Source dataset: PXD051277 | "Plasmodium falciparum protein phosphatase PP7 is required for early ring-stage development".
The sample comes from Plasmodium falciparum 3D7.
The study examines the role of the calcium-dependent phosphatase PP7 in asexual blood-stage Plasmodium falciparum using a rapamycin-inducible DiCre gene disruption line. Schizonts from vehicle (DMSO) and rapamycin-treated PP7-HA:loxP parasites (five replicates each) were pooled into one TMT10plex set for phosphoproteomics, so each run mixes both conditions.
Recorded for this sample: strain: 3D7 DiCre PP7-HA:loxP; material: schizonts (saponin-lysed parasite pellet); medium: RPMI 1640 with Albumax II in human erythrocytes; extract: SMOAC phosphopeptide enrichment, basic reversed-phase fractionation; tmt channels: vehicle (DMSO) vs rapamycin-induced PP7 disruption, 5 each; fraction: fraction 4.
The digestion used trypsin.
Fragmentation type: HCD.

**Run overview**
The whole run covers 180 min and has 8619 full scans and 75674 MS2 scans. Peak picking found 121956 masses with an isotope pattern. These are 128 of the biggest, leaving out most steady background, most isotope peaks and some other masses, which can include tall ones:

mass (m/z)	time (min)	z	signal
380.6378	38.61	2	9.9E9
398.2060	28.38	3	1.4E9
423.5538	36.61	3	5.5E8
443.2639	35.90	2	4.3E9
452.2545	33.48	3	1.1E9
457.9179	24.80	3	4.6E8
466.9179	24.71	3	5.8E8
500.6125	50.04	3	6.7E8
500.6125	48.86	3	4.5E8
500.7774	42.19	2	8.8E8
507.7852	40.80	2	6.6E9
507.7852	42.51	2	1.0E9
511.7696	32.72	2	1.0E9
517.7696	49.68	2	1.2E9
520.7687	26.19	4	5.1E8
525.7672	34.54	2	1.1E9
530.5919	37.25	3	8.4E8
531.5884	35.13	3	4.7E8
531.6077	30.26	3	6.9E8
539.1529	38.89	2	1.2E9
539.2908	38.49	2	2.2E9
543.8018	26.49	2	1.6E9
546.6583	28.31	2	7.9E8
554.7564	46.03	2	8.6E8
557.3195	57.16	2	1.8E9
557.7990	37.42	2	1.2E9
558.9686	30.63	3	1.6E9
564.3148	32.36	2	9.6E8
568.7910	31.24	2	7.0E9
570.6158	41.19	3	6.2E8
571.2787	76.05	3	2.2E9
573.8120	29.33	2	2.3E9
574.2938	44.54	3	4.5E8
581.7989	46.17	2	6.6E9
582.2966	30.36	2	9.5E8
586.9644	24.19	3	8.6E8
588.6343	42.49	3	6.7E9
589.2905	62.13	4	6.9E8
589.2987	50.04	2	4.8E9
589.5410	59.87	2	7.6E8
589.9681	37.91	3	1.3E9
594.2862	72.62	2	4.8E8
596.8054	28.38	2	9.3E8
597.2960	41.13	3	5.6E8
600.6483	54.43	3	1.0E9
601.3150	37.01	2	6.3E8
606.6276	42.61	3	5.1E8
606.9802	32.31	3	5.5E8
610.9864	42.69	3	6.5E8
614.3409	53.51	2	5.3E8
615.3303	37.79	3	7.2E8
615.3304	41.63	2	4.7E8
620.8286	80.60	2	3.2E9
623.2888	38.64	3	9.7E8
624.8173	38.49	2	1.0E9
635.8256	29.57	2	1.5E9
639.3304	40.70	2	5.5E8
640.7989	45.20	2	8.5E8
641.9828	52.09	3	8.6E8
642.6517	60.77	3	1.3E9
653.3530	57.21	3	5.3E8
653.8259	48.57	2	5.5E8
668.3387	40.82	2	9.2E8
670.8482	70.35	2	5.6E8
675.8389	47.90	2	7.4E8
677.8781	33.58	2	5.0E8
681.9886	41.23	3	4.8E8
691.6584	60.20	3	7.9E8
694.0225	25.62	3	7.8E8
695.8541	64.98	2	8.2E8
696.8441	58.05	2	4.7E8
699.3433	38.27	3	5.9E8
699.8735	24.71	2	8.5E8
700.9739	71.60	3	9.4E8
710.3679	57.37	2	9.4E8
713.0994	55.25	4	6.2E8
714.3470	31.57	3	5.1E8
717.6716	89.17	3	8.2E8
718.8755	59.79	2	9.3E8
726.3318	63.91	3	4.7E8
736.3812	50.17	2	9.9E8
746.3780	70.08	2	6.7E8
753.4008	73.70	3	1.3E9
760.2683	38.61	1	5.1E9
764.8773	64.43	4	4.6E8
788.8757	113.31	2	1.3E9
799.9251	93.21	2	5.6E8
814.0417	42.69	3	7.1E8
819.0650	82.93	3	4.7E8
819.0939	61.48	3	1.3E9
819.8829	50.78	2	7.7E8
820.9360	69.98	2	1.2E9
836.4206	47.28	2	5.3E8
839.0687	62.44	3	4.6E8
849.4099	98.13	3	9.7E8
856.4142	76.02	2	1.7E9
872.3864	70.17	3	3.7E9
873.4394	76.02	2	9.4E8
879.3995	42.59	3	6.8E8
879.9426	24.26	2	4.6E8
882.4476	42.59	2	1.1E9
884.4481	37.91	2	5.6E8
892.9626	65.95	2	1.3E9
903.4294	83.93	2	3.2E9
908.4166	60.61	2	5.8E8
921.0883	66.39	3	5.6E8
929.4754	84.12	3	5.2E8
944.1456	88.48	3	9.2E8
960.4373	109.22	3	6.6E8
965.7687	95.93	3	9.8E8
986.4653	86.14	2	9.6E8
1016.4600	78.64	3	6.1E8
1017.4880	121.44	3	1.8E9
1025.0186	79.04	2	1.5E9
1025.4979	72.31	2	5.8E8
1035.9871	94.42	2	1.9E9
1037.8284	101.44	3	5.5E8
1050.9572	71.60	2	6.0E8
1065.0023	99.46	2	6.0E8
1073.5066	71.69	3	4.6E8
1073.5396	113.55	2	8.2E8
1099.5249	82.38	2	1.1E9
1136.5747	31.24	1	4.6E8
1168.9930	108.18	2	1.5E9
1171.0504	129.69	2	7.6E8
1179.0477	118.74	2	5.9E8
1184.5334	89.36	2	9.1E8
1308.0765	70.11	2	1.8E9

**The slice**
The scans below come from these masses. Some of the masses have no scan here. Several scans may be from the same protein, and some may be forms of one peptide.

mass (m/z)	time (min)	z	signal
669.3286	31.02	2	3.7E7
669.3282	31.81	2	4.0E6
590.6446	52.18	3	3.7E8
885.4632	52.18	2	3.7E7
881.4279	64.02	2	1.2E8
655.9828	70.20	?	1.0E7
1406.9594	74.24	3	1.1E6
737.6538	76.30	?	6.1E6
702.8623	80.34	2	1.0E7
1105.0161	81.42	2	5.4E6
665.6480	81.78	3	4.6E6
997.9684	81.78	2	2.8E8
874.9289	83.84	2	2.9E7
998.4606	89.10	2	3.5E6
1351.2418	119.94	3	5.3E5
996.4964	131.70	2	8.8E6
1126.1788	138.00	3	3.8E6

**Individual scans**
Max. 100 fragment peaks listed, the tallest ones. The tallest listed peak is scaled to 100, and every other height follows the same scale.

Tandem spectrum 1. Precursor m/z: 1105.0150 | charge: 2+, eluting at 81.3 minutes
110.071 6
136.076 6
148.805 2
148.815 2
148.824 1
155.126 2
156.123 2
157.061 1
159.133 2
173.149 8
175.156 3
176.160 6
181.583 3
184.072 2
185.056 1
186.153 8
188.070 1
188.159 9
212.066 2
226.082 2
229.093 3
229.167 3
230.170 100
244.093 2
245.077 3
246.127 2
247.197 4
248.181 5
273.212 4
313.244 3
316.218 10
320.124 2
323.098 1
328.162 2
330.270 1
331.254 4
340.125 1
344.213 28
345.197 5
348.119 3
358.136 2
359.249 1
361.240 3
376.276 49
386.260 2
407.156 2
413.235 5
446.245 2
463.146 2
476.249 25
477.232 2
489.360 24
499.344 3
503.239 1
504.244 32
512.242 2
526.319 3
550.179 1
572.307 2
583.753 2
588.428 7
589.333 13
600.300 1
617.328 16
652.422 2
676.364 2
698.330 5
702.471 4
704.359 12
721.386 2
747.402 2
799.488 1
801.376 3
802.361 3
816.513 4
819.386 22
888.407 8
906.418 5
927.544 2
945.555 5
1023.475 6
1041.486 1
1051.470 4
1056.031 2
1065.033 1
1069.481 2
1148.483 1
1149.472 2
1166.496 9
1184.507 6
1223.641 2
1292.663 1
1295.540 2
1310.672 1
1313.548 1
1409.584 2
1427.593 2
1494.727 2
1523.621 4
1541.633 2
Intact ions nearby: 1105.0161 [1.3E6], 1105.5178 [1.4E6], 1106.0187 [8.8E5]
Top candidate: [TMT6plex]-NC[Carbamidomethyl]LSDS[Phospho]YDENNVIK[TMT6plex]
Confidence: 0.99
Ions assigned:
376.276 y1
489.360 y2
588.428 y3
702.471 y4
816.513 y5
945.555 y6
1223.641 y8
344.213 b1
504.244 b2
617.328 b3
704.359 b4
819.386 b5
359.249 y1-NH3
799.488 y5-NH3
927.544 y6-H2O
1292.663 y9-H3PO4
1494.727 y11-H3PO4
600.300 b3-NH3
801.376 b5-H2O
802.361 b5-NH3
888.407 b6-H3PO4
1051.470 b7-H3PO4
1166.496 b8-H3PO4
1295.540 b9-H3PO4
1409.584 b10-H3PO4
1523.621 b11-H3PO4
316.218 a1
476.249 a2
589.333 a3
676.364 a4
1056.031 prec-H3PO4++
226.082 int EN-H2O
229.093 int NN
244.093 int EN
245.077 int DE
328.162 int NNV
340.125 int ENN-H2O
358.136 int ENN
136.076 immonium Y
230.170 tag ion

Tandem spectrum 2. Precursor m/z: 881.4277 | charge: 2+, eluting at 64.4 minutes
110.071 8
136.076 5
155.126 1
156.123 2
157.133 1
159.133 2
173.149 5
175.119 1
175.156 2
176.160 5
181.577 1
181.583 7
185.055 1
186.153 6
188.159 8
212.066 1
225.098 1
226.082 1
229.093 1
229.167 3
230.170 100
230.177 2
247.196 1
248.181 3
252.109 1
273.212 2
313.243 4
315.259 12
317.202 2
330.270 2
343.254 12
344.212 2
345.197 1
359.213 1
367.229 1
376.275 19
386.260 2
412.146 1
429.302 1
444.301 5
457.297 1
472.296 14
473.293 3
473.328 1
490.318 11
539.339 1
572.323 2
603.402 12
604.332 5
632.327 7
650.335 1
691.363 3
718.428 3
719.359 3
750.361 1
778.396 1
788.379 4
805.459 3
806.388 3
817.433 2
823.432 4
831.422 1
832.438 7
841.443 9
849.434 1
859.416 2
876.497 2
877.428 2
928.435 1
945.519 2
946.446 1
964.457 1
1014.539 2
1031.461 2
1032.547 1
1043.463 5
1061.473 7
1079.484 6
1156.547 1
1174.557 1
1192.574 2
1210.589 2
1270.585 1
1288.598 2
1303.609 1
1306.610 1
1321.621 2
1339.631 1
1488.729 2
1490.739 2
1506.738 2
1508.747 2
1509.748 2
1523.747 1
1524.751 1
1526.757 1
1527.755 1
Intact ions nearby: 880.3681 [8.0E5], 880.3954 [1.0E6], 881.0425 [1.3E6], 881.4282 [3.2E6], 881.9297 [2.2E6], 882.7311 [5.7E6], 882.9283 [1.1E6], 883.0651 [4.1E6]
Top candidate: [TMT6plex]-LEC[Carbamidomethyl]SS[Phospho]ASDINK[TMT6plex]
Confidence: 0.80
Other possibilities: [TMT6plex]-LEC[Carbamidomethyl]SSAS[Phospho]DINK[TMT6plex], 0.15
Ions assigned (best match):
376.275 y1
490.318 y2
603.402 y3
718.428 y4
805.459 y5
876.497 y6
343.254 b1
472.296 b2
632.327 b3
719.359 b4
473.293 y2-NH3
945.519 y7-H3PO4
1032.547 y8-H3PO4
1192.574 y9-H3PO4
1321.621 y10-H3PO4
788.379 b5-H3PO4
859.416 b6-H3PO4
946.446 b7-H3PO4
1061.473 b8-H3PO4
1174.557 b9-H3PO4
1288.598 b10-H3PO4
315.259 a1
444.301 a2
604.332 a3
691.363 a4
832.438 prec-H3PO4++
230.170 tag ion

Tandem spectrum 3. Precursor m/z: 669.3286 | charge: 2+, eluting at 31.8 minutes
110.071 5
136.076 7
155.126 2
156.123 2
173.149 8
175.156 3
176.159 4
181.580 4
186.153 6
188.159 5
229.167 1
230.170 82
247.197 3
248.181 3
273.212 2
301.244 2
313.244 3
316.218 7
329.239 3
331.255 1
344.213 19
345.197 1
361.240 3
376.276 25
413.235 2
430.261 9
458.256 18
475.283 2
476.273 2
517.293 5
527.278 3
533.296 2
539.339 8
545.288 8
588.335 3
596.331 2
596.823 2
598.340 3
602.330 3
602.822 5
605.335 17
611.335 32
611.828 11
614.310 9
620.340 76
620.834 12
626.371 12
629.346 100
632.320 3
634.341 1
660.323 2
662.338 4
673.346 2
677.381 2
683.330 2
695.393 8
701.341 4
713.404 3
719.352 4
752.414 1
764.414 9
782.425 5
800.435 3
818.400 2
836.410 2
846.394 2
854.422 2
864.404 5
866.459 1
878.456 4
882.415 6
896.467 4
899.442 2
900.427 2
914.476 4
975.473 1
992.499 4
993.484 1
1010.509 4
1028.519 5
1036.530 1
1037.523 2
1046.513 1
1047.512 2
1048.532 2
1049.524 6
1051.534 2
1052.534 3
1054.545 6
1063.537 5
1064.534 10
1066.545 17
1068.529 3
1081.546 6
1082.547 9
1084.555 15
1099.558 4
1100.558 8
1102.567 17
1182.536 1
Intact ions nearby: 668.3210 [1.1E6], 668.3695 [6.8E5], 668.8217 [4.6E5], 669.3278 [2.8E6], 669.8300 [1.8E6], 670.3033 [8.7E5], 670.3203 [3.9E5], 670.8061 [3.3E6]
Top candidate: [TMT6plex]-NNSS[Phospho]SYK[TMT6plex]
Confidence: 0.80
Other possibilities: [TMT6plex]-NNS[Phospho]SSYK[TMT6plex], 0.10; [TMT6plex]-NNSSS[Phospho]YK[TMT6plex], 0.05
Ions assigned (best match):
376.276 y1
539.339 y2
626.371 y3
344.213 b1
458.256 b2
545.288 b3
695.393 y4-H3PO4
782.425 y5-H3PO4
896.467 y6-H3PO4
527.278 b3-H2O
614.310 b4-H3PO4
701.341 b5-H3PO4
864.404 b6-H3PO4
316.218 a1
430.261 a2
517.293 a3
620.340 prec-H3PO4++
660.323 prec-H2O++
136.076 immonium Y
230.170 tag ion

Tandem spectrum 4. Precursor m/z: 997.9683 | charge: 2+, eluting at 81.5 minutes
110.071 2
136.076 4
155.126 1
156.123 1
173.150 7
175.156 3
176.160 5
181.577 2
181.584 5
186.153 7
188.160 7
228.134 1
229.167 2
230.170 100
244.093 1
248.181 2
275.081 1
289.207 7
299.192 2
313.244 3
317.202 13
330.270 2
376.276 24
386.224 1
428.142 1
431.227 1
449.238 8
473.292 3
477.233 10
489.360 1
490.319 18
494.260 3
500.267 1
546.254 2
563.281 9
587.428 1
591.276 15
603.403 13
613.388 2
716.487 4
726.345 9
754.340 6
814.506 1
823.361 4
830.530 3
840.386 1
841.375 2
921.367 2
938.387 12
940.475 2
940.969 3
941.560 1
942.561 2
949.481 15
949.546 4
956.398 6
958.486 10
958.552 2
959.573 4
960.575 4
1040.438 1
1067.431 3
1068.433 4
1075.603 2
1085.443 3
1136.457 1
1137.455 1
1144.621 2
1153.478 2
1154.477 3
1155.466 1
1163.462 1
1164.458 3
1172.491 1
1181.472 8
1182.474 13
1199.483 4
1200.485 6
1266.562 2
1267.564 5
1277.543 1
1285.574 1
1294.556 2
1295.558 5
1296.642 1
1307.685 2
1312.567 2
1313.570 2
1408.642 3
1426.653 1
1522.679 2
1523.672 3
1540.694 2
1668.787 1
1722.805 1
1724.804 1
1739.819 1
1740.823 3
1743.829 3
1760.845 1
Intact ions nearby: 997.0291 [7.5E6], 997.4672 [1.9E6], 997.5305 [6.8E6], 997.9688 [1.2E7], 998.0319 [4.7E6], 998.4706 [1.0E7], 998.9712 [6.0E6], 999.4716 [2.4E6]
Top candidate: [TMT6plex]-SC[Carbamidomethyl]NYS[Phospho]DENILNK[TMT6plex]
Confidence: 0.99
Ions assigned:
376.276 y1
490.319 y2
603.403 y3
716.487 y4
830.530 y5
959.573 y6
317.202 b1
477.233 b2
591.276 b3
754.340 b4
473.292 y2-NH3
941.560 y6-H2O
823.361 b5-H3PO4
938.387 b6-H3PO4
1067.431 b7-H3PO4
1181.472 b8-H3PO4
1294.556 b9-H3PO4
289.207 a1
449.238 a2
563.281 a3
726.345 a4
136.076 immonium Y
230.170 tag ion
960.575 y6 iso1
1068.433 b7-H3PO4 iso1

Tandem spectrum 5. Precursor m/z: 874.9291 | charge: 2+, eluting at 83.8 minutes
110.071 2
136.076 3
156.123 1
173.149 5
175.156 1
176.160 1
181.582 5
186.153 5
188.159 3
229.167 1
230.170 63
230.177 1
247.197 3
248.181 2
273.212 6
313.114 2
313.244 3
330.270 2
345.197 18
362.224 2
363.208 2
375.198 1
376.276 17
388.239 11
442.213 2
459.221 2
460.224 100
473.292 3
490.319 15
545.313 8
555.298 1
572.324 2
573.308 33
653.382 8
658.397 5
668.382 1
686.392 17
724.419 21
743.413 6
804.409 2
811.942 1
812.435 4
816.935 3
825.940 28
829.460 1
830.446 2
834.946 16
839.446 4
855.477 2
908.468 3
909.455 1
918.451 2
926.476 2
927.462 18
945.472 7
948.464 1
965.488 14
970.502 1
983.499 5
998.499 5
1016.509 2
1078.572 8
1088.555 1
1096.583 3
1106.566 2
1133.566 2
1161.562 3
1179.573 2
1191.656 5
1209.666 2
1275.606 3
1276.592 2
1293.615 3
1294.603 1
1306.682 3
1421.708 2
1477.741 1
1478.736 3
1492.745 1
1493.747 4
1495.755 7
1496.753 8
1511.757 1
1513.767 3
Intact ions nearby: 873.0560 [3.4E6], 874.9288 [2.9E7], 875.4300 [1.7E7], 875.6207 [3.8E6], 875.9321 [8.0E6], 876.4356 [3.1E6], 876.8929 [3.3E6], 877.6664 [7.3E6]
Top candidate: [TMT6plex]-DDIIGS[Phospho]DAYNK[TMT6plex]
Confidence: 0.99
Ions assigned:
376.276 y1
490.319 y2
653.382 y3
724.419 y4
839.446 y5
345.197 b1
460.224 b2
573.308 b3
686.392 b4
743.413 b5
473.292 y2-NH3
908.468 y6-H3PO4
965.488 y7-H3PO4
1078.572 y8-H3PO4
1191.656 y9-H3PO4
1306.682 y10-H3PO4
442.213 b2-H2O
555.298 b3-H2O
668.382 b4-H2O
812.435 b6-H3PO4
927.462 b7-H3PO4
998.499 b8-H3PO4
1161.562 b9-H3PO4
1275.606 b10-H3PO4
545.313 a3
658.397 a4
825.940 prec-H3PO4++
136.076 immonium Y
230.170 tag ion

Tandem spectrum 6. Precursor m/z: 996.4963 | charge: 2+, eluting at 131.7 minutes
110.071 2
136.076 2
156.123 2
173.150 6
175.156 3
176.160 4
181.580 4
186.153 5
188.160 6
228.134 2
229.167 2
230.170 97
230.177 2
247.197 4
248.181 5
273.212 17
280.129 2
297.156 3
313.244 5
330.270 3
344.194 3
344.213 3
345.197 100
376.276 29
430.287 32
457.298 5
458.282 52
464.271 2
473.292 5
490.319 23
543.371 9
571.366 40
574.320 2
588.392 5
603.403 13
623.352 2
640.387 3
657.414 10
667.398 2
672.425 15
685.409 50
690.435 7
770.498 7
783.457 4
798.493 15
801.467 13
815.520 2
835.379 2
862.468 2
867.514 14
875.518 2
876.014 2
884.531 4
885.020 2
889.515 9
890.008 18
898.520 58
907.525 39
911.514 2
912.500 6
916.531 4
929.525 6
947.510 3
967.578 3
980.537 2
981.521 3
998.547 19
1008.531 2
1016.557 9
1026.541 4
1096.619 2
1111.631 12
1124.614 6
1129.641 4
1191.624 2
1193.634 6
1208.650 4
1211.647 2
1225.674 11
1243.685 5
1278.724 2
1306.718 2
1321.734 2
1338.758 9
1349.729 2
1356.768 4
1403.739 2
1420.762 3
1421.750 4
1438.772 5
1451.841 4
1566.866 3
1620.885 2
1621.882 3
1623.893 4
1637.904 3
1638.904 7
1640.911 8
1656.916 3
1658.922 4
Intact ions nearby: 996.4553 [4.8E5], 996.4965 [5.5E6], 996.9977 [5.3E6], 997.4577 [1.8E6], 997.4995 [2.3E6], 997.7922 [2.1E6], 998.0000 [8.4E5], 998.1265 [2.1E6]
Top candidate: [TMT6plex]-DILNLS[Phospho]QES[Phospho]LNK[TMT6plex]
Confidence: 0.99
Ions assigned:
376.276 y1
490.319 y2
603.403 y3
345.197 b1
458.282 b2
571.366 b3
685.409 b4
798.493 b5
473.292 y2-NH3
672.425 y4-H3PO4
801.467 y5-H3PO4
929.525 y6-H3PO4
667.398 b4-H2O
867.514 b6-H3PO4
1124.614 b8-H3PO4
430.287 a2
543.371 a3
657.414 a4
770.498 a5
947.510 prec-H3PO4++
228.134 int LN
230.170 tag ion

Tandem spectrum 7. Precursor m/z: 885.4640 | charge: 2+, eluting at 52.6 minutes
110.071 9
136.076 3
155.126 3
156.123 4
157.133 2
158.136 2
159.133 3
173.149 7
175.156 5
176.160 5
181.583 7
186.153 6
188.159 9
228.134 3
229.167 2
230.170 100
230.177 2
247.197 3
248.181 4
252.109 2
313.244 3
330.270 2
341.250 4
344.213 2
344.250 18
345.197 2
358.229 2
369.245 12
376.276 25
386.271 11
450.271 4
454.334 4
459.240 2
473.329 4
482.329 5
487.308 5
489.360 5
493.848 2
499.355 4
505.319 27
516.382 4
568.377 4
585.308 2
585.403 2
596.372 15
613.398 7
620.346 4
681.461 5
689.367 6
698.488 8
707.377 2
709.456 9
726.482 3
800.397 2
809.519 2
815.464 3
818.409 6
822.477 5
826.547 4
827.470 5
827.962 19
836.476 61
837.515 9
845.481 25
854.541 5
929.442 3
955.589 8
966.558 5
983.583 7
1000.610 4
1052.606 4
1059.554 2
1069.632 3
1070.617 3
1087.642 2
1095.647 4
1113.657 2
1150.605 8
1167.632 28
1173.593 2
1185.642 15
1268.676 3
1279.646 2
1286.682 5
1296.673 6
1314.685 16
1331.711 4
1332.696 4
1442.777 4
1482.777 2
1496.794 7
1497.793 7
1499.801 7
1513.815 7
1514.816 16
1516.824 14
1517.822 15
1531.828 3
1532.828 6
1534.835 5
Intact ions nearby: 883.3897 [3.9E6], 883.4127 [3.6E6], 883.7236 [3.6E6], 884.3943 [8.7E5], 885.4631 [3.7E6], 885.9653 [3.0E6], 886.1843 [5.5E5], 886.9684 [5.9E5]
Top candidate: [TMT6plex]-RLNLQES[Phospho]DEK[TMT6plex]
Confidence: 0.99
Ions assigned:
376.276 y1
505.319 y2
620.346 y3
386.271 b1
499.355 b2
613.398 b3
726.482 b4
854.541 b5
983.583 b6
487.308 y2-H2O
689.367 y4-H3PO4
818.409 y5-H3PO4
1059.554 y7-H3PO4
1173.593 y8-H3PO4
1286.682 y9-H3PO4
482.329 b2-NH3
596.372 b3-NH3
709.456 b4-NH3
837.515 b5-NH3
966.558 b6-NH3
1052.606 b7-H3PO4
1167.632 b8-H3PO4
1296.673 b9-H3PO4
585.403 a3
698.488 a4
826.547 a5
955.589 a6
836.476 prec-H3PO4++
230.170 tag ion

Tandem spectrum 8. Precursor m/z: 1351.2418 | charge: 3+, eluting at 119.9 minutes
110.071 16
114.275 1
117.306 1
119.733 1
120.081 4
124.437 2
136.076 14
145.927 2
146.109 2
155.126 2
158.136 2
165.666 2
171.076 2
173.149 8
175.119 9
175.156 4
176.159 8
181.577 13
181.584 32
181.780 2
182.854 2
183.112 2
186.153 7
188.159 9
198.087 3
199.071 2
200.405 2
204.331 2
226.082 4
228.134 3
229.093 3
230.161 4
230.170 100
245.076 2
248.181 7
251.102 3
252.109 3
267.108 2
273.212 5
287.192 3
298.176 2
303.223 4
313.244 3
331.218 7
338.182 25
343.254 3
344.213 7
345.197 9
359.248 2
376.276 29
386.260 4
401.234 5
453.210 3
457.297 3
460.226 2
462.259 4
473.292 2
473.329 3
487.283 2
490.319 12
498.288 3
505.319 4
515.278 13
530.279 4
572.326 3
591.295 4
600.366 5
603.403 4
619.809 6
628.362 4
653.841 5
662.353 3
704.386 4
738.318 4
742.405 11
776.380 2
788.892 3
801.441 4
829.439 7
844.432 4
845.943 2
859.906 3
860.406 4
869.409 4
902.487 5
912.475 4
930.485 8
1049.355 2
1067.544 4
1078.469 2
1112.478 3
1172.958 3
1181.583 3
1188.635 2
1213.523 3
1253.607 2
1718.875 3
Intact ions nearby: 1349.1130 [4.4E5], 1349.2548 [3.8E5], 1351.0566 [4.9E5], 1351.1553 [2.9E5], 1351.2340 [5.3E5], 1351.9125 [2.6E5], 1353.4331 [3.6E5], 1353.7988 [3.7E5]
Top candidate: [TMT6plex]-GNNINSTHNGLQNLTGS[Phospho]S[Phospho]SSSS[Phospho]LVTSGVMGNNDYR
Confidence: 0.10
Other possibilities: [TMT6plex]-GNNINSTHNGLQNLTGS[Phospho]S[Phospho]SSS[Phospho]SLVTSGVMGNNDYR, 0.10; [TMT6plex]-GNNINSTHNGLQNLTGS[Phospho]S[Phospho]SS[Phospho]SSLVTSGVMGNNDYR, 0.05; [TMT6plex]-GNNINSTHNGLQNLTGS[Phospho]S[Phospho]S[Phospho]SSSLVTSGVMGNNDYR, 0.05
Ions assigned (best match):
175.119 y1
338.182 y2
453.210 y3
738.318 y6
1112.478 y10
1213.523 y11
287.192 b1
401.234 b2
515.278 b3
628.362 b4
742.405 b5
829.439 b6
930.485 b7
1067.544 b8
1181.583 b9
591.295 b9++
619.809 b10++
912.475 b7-H2O
788.892 b13-NH3++
487.283 a3
600.366 a4
801.441 a6
902.487 a7
110.071 immonium H
136.076 immonium Y
230.170 tag ion

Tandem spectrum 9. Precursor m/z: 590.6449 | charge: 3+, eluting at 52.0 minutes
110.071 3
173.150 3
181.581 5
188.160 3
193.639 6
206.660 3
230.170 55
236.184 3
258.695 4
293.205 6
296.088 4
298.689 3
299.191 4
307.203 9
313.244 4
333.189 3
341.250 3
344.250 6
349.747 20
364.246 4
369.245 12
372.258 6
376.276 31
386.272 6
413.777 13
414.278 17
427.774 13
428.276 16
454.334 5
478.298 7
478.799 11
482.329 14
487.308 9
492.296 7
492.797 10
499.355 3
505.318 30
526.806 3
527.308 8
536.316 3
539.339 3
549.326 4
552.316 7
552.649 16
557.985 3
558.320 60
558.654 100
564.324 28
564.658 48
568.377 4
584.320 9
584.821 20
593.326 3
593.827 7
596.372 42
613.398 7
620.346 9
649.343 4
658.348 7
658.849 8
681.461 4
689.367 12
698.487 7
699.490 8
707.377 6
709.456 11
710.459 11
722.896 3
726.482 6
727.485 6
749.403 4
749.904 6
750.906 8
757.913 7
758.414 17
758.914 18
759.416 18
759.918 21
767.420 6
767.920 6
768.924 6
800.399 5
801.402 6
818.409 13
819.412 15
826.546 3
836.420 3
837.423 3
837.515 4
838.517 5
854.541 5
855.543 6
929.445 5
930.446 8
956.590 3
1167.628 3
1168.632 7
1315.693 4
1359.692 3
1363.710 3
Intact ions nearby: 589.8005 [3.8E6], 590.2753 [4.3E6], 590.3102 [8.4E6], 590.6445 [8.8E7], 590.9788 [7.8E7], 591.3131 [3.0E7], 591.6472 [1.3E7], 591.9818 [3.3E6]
The same neutral mass as scan 7, in a different charge state. Recurring here: that scan's b1, b2, b3, b4, b5, y1, y2 and y3.
Top candidate: [TMT6plex]-RLNLQES[Phospho]DEK[TMT6plex]
Confidence: 0.99
Ions assigned:
376.276 y1
505.318 y2
620.346 y3
386.272 b1
193.639 b1++
499.355 b2
613.398 b3
307.203 b3++
726.482 b4
854.541 b5
427.774 b5++
492.296 b6++
487.308 y2-H2O
689.367 y4-H3PO4
818.409 y5-H3PO4
482.329 b2-NH3
596.372 b3-NH3
298.689 b3-NH3++
709.456 b4-NH3
837.515 b5-NH3
526.806 b7-H3PO4++
1167.628 b8-H3PO4
584.320 b8-H3PO4++
698.487 a4
826.546 a5
557.985 prec-H3PO4+++
230.170 tag ion

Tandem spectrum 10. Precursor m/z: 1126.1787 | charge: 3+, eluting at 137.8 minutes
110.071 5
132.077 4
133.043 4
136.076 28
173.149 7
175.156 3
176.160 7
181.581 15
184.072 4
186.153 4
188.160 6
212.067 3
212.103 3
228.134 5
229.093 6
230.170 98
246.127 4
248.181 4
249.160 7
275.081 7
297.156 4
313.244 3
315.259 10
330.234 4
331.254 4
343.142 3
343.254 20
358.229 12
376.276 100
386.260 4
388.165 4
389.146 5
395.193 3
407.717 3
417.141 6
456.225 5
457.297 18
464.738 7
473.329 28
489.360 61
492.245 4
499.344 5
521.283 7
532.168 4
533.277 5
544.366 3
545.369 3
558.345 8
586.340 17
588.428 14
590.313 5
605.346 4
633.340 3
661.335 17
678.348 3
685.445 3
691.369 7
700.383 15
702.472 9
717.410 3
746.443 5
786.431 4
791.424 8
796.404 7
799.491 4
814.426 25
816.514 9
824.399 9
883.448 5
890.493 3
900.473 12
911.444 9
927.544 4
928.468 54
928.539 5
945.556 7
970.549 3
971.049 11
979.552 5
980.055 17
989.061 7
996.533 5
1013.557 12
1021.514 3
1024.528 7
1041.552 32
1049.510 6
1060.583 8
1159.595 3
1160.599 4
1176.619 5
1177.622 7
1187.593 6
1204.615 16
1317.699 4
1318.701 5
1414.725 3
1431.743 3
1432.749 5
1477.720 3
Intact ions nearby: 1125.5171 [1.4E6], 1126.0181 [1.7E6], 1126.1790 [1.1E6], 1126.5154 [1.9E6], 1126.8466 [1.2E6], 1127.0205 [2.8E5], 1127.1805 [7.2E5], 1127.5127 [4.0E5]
Top candidate: [TMT6plex]-LNENNNLYLNC[Carbamidomethyl]LS[Phospho]DS[Phospho]YDENNVIK[TMT6plex]
Confidence: 0.45
Other possibilities: [TMT6plex]-LNENNNLYLNC[Carbamidomethyl]LS[Phospho]DSY[Phospho]DENNVIK[TMT6plex], 0.30; [TMT6plex]-LNENNNLYLNC[Carbamidomethyl]LSDS[Phospho]Y[Phospho]DENNVIK[TMT6plex], 0.25
Ions assigned (best match):
376.276 y1
489.360 y2
588.428 y3
702.472 y4
816.514 y5
945.556 y6
1060.583 y7
343.254 b1
457.297 b2
586.340 b3
700.383 b4
814.426 b5
928.468 b6
1041.552 b7
1204.615 b8
1317.699 b9
1431.743 b10
685.445 y4-NH3
799.491 y5-NH3
927.544 y6-H2O
928.539 y6-NH3
911.444 b6-NH3
1024.528 b7-NH3
1187.593 b8-NH3
1414.725 b10-NH3
315.259 a1
558.345 a3
786.431 a5
900.473 a6
1013.557 a7
1176.619 a8
228.134 int NL
229.093 int NN
275.081 int NC[Carbamidomethyl]
388.165 int LNC[Carbamidomethyl]
133.043 immonium C(cam)
136.076 immonium Y
230.170 tag ion
1177.622 a8 iso1
1318.701 b9 iso1
1432.749 b10 iso1

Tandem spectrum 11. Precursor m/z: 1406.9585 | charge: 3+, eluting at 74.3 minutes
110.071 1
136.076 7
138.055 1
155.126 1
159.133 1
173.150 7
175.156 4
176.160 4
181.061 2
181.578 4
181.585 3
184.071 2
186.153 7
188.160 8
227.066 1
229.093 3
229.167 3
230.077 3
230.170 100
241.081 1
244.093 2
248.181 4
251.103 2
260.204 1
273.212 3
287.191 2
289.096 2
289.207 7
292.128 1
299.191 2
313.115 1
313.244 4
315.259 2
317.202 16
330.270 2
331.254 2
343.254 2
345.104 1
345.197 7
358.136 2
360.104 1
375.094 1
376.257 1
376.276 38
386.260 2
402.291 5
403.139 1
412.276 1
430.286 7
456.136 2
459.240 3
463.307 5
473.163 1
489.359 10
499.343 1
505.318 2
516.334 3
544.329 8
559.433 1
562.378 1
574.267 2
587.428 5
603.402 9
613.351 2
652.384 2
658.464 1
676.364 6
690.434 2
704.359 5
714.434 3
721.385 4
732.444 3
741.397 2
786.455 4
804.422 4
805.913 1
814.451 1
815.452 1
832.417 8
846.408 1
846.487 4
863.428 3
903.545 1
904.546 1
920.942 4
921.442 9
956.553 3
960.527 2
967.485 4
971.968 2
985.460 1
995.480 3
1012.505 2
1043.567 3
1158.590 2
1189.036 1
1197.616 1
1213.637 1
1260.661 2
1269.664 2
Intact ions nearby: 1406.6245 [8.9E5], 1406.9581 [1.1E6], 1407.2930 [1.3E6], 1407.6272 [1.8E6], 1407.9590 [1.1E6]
Top candidate: [TMT6plex]-SLNC[Carbamidomethyl]QYK[TMT6plex]EEDDEYQDNDYNDDM[Oxidation]NNENIK[TMT6plex]
Confidence: 0.99
Ions assigned:
376.276 y1
489.359 y2
603.402 y3
732.444 y4
846.487 y5
960.527 y6
317.202 b1
430.286 b2
544.329 b3
704.359 b4
832.417 b5
995.480 b6
741.397 b8++
805.913 b9++
863.428 b10++
920.942 b11++
985.460 b12++
714.434 y4-H2O
1043.567 y7-CH4SO
1158.590 y8-CH4SO
412.276 b2-H2O
289.207 a1
402.291 a2
516.334 a3
676.364 a4
804.422 a5
967.485 a6
345.104 int DND
358.136 int QDN
360.104 int EDD
403.139 int NC[Carbamidomethyl]Q
473.163 int QDND
136.076 immonium Y
230.170 tag ion
921.442 b11++ iso1

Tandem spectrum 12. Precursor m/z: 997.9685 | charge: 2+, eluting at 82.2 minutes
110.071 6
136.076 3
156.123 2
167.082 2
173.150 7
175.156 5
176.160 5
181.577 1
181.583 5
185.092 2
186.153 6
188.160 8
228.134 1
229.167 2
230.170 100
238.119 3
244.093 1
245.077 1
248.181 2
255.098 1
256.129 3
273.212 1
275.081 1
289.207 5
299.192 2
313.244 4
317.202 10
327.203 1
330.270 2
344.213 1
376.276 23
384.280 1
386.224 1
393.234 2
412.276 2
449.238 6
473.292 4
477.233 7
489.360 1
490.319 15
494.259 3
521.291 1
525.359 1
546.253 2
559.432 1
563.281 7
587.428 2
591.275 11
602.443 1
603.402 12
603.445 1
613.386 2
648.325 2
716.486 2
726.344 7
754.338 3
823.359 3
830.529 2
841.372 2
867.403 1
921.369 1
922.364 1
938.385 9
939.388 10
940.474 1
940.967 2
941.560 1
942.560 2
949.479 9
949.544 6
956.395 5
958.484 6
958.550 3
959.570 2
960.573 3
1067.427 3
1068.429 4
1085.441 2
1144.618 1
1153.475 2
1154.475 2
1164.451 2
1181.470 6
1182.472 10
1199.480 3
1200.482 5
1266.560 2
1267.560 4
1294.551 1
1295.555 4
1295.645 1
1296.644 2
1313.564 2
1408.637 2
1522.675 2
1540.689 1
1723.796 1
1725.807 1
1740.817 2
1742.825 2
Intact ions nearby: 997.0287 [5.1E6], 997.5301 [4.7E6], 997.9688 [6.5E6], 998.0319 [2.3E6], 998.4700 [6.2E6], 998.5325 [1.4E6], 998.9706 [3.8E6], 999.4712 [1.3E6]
Same precursor as scan 4. The peaks in common include scan 4's b3, b4, y1, y2, y3, y4, y5 and y6.
Top candidate: [TMT6plex]-SC[Carbamidomethyl]NYS[Phospho]DENILNK[TMT6plex]
Confidence: 0.99
Ions assigned:
376.276 y1
490.319 y2
603.402 y3
716.486 y4
830.529 y5
959.570 y6
317.202 b1
477.233 b2
591.275 b3
754.338 b4
473.292 y2-NH3
941.560 y6-H2O
823.359 b5-H3PO4
938.385 b6-H3PO4
1067.427 b7-H3PO4
1181.470 b8-H3PO4
1294.551 b9-H3PO4
289.207 a1
449.238 a2
563.281 a3
726.344 a4
136.076 immonium Y
230.170 tag ion
939.388 b6-H3PO4 iso1
942.560 y6-H2O iso1

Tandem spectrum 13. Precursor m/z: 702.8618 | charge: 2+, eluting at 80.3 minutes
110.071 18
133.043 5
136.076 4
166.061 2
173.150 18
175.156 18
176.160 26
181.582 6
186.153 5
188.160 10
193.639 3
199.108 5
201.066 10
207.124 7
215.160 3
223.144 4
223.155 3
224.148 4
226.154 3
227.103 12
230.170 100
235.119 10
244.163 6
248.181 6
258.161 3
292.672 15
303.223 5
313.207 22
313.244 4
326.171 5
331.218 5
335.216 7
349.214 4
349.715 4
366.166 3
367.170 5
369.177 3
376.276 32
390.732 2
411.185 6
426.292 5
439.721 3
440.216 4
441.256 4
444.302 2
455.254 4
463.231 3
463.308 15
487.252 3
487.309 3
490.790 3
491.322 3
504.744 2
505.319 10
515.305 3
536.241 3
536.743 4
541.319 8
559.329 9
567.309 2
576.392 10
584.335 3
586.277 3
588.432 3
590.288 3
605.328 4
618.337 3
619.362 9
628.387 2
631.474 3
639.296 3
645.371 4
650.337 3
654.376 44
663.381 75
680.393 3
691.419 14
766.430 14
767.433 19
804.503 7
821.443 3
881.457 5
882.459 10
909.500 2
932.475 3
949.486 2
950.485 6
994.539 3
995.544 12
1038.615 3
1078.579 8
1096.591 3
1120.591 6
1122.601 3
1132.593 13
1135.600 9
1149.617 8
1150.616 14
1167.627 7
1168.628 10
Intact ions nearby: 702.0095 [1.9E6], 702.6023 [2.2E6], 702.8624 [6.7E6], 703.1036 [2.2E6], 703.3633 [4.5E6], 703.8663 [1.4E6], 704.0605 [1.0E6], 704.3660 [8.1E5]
Top candidate: [TMT6plex]-T[Phospho]LDFNEK[TMT6plex]
Confidence: 0.90
Ions assigned:
376.276 y1
505.319 y2
619.362 y3
766.430 y4
881.457 y5
994.539 y6
411.185 b1
639.296 b3
487.309 y2-H2O
426.292 b2-H3PO4
541.319 b3-H3PO4
230.170 tag ion

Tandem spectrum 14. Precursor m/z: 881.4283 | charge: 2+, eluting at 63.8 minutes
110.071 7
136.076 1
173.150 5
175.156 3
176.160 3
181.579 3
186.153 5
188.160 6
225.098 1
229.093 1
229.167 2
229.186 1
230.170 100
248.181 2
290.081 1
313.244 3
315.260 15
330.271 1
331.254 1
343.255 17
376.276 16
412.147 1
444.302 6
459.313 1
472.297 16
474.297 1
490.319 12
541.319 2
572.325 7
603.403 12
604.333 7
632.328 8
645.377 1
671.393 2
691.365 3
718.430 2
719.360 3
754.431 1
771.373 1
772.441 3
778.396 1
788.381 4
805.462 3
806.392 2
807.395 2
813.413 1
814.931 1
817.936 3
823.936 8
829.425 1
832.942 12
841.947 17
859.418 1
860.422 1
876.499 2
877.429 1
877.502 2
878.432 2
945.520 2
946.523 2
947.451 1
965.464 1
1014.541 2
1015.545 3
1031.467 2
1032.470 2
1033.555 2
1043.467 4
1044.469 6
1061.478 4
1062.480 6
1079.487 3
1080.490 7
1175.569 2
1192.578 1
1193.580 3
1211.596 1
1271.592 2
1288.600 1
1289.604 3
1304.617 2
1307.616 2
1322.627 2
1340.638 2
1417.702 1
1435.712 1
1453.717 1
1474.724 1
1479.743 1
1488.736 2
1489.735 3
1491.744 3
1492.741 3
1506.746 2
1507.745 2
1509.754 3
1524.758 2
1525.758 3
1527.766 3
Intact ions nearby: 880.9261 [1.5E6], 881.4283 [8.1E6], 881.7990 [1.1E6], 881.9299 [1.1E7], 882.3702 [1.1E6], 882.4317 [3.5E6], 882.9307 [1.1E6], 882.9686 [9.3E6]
Top candidate: [TMT6plex]-LEC[Carbamidomethyl]SS[Phospho]ASDINK[TMT6plex]
Confidence: 0.80
Other possibilities: [TMT6plex]-LEC[Carbamidomethyl]SSAS[Phospho]DINK[TMT6plex], 0.15
Ions assigned (best match):
376.276 y1
490.319 y2
603.403 y3
718.430 y4
805.462 y5
876.499 y6
343.255 b1
472.297 b2
632.328 b3
719.360 b4
945.520 y7-H3PO4
1192.578 y9-H3PO4
788.381 b5-H3PO4
859.418 b6-H3PO4
1061.478 b8-H3PO4
1288.600 b10-H3PO4
315.260 a1
444.302 a2
604.333 a3
691.365 a4
230.170 tag ion
877.502 y6 iso1
946.523 y7-H3PO4 iso1

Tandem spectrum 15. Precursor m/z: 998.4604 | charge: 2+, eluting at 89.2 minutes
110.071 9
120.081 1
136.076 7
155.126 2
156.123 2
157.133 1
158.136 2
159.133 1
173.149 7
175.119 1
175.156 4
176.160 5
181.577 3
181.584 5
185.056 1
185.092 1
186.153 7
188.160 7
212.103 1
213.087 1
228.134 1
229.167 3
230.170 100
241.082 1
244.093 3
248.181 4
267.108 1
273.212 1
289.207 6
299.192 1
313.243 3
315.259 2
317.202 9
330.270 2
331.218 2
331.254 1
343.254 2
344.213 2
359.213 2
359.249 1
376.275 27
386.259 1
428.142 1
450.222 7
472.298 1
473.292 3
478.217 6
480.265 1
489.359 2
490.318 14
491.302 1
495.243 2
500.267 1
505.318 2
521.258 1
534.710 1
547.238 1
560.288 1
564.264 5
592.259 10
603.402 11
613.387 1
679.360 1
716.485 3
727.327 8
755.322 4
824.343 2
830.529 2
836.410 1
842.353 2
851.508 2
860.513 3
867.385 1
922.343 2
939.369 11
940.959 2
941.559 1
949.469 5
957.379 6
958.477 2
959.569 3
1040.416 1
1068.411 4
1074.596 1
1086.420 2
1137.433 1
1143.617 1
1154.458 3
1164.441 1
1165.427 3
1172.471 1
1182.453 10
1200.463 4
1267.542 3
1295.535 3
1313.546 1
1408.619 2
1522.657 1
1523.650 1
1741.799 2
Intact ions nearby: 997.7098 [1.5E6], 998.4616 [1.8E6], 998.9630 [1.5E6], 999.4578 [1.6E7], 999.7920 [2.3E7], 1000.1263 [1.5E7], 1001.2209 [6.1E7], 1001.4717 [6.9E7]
Compared with scan 12, the neutral mass is about 0.98 Da heavier. Recurring here: scan 12's b1, y1, y2, y3, y4, y5 and y6. Moved by the same mass: that scan's b3 to 592.259.
Top candidate: [TMT6plex]-SC[Carbamidomethyl]N[Deamidated]Y[Phospho]SDENILNK[TMT6plex]
Confidence: 0.90
Ions assigned:
376.275 y1
490.318 y2
603.402 y3
716.485 y4
830.529 y5
959.569 y6
1074.596 y7
317.202 b1
592.259 b3
359.249 y1-NH3
473.292 y2-NH3
941.559 y6-H2O
1143.617 y8-H2O
289.207 a1
564.264 a3
949.469 prec-H3PO4++
136.076 immonium Y
230.170 tag ion

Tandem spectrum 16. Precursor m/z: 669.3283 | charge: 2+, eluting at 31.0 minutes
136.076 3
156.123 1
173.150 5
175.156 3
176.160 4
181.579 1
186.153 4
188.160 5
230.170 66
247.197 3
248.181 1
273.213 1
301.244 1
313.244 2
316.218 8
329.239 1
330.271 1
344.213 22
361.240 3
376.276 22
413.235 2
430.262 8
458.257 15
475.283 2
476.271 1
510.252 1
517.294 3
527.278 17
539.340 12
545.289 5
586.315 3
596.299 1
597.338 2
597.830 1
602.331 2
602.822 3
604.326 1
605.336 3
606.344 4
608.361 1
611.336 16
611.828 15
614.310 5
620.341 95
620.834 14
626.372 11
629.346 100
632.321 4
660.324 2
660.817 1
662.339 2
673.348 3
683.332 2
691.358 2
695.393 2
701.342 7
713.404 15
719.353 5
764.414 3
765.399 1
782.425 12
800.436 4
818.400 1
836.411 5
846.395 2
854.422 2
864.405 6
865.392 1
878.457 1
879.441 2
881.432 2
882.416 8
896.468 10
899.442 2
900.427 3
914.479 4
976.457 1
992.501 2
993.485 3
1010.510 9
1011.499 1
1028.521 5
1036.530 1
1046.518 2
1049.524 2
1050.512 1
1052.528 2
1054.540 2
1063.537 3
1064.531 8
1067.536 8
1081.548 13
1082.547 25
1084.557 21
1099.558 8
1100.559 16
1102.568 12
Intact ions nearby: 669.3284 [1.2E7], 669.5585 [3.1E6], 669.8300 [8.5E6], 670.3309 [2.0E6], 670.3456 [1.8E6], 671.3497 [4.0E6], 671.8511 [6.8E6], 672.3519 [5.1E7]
Top candidate: [TMT6plex]-NNS[Phospho]SSYK[TMT6plex]
Confidence: 0.60
Other possibilities: [TMT6plex]-NNSS[Phospho]SYK[TMT6plex], 0.25; [TMT6plex]-NNSSS[Phospho]YK[TMT6plex], 0.10
Ions assigned (best match):
376.276 y1
539.340 y2
626.372 y3
713.404 y4
344.213 b1
458.257 b2
608.361 y3-H2O
695.393 y4-H2O
782.425 y5-H3PO4
896.468 y6-H3PO4
527.278 b3-H3PO4
614.310 b4-H3PO4
701.342 b5-H3PO4
864.405 b6-H3PO4
316.218 a1
430.262 a2
620.341 prec-H3PO4++
660.324 prec-H2O++
660.817 prec-NH3++
136.076 immonium Y
230.170 tag ion

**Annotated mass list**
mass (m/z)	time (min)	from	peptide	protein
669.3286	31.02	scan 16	[TMT6plex]-NNS[Phospho]SSYK[TMT6plex] (site uncertain)	AP2 domain transcription factor, putative (Q8IIS4)
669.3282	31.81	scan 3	[TMT6plex]-NNSS[Phospho]SYK[TMT6plex] (site uncertain)	AP2 domain transcription factor, putative (Q8IIS4)
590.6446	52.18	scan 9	[TMT6plex]-RLNLQES[Phospho]DEK[TMT6plex]	AP2 domain transcription factor, putative (Q8IIS4)
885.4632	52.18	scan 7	[TMT6plex]-RLNLQES[Phospho]DEK[TMT6plex]	AP2 domain transcription factor, putative (Q8IIS4)
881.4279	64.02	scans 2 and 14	[TMT6plex]-LEC[Carbamidomethyl]SS[Phospho]ASDINK[TMT6plex] (site uncertain)	AP2 domain transcription factor, putative (Q8IIS4)
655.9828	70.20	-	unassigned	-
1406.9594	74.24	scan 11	[TMT6plex]-SLNC[Carbamidomethyl]QYK[TMT6plex]EEDDEYQDNDYNDDM[Oxidation]NNENIK[TMT6plex]	AP2 domain transcription factor, putative (Q8IIS4)
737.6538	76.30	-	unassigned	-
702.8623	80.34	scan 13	[TMT6plex]-T[Phospho]LDFNEK[TMT6plex]	AP2 domain transcription factor, putative (Q8IIS4)
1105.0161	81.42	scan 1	[TMT6plex]-NC[Carbamidomethyl]LSDS[Phospho]YDENNVIK[TMT6plex]	AP2 domain transcription factor, putative (Q8IIS4)
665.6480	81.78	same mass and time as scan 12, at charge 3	[TMT6plex]-SC[Carbamidomethyl]NYS[Phospho]DENILNK[TMT6plex]	AP2 domain transcription factor, putative (Q8IIS4)
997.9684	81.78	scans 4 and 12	[TMT6plex]-SC[Carbamidomethyl]NYS[Phospho]DENILNK[TMT6plex]	AP2 domain transcription factor, putative (Q8IIS4)
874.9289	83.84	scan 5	[TMT6plex]-DDIIGS[Phospho]DAYNK[TMT6plex]	AP2 domain transcription factor, putative (Q8IIS4)
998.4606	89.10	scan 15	[TMT6plex]-SC[Carbamidomethyl]N[Deamidated]Y[Phospho]SDENILNK[TMT6plex]	AP2 domain transcription factor, putative (Q8IIS4)
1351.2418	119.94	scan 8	[TMT6plex]-GNNINSTHNGLQNLTGS[Phospho]S[Phospho]SSSS[Phospho]LVTSGVMGNNDYR (only a guess)	AP2 domain transcription factor, putative (Q8IIS4), if the peptide is right
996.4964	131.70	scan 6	[TMT6plex]-DILNLS[Phospho]QES[Phospho]LNK[TMT6plex]	AP2 domain transcription factor, putative (Q8IIS4)
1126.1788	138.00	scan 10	[TMT6plex]-LNENNNLYLNC[Carbamidomethyl]LS[Phospho]DS[Phospho]YDENNVIK[TMT6plex] (site uncertain)	AP2 domain transcription factor, putative (Q8IIS4)

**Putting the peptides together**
- Scans 1, 2, 3, 4, 5, 6, 7, 9, 10, 11, 12, 13, 14, 15 and 16: 10 peptides of AP2 domain transcription factor, putative (PF3D7_1107800, Q8IIS4). These scans cover residues 213-222, 256-278, 291-301, 306-312, 381-387, 393-420, 885-896, 1035-1045 and 1236-1247 of its 1828 residues. Scan 8 may belong here too.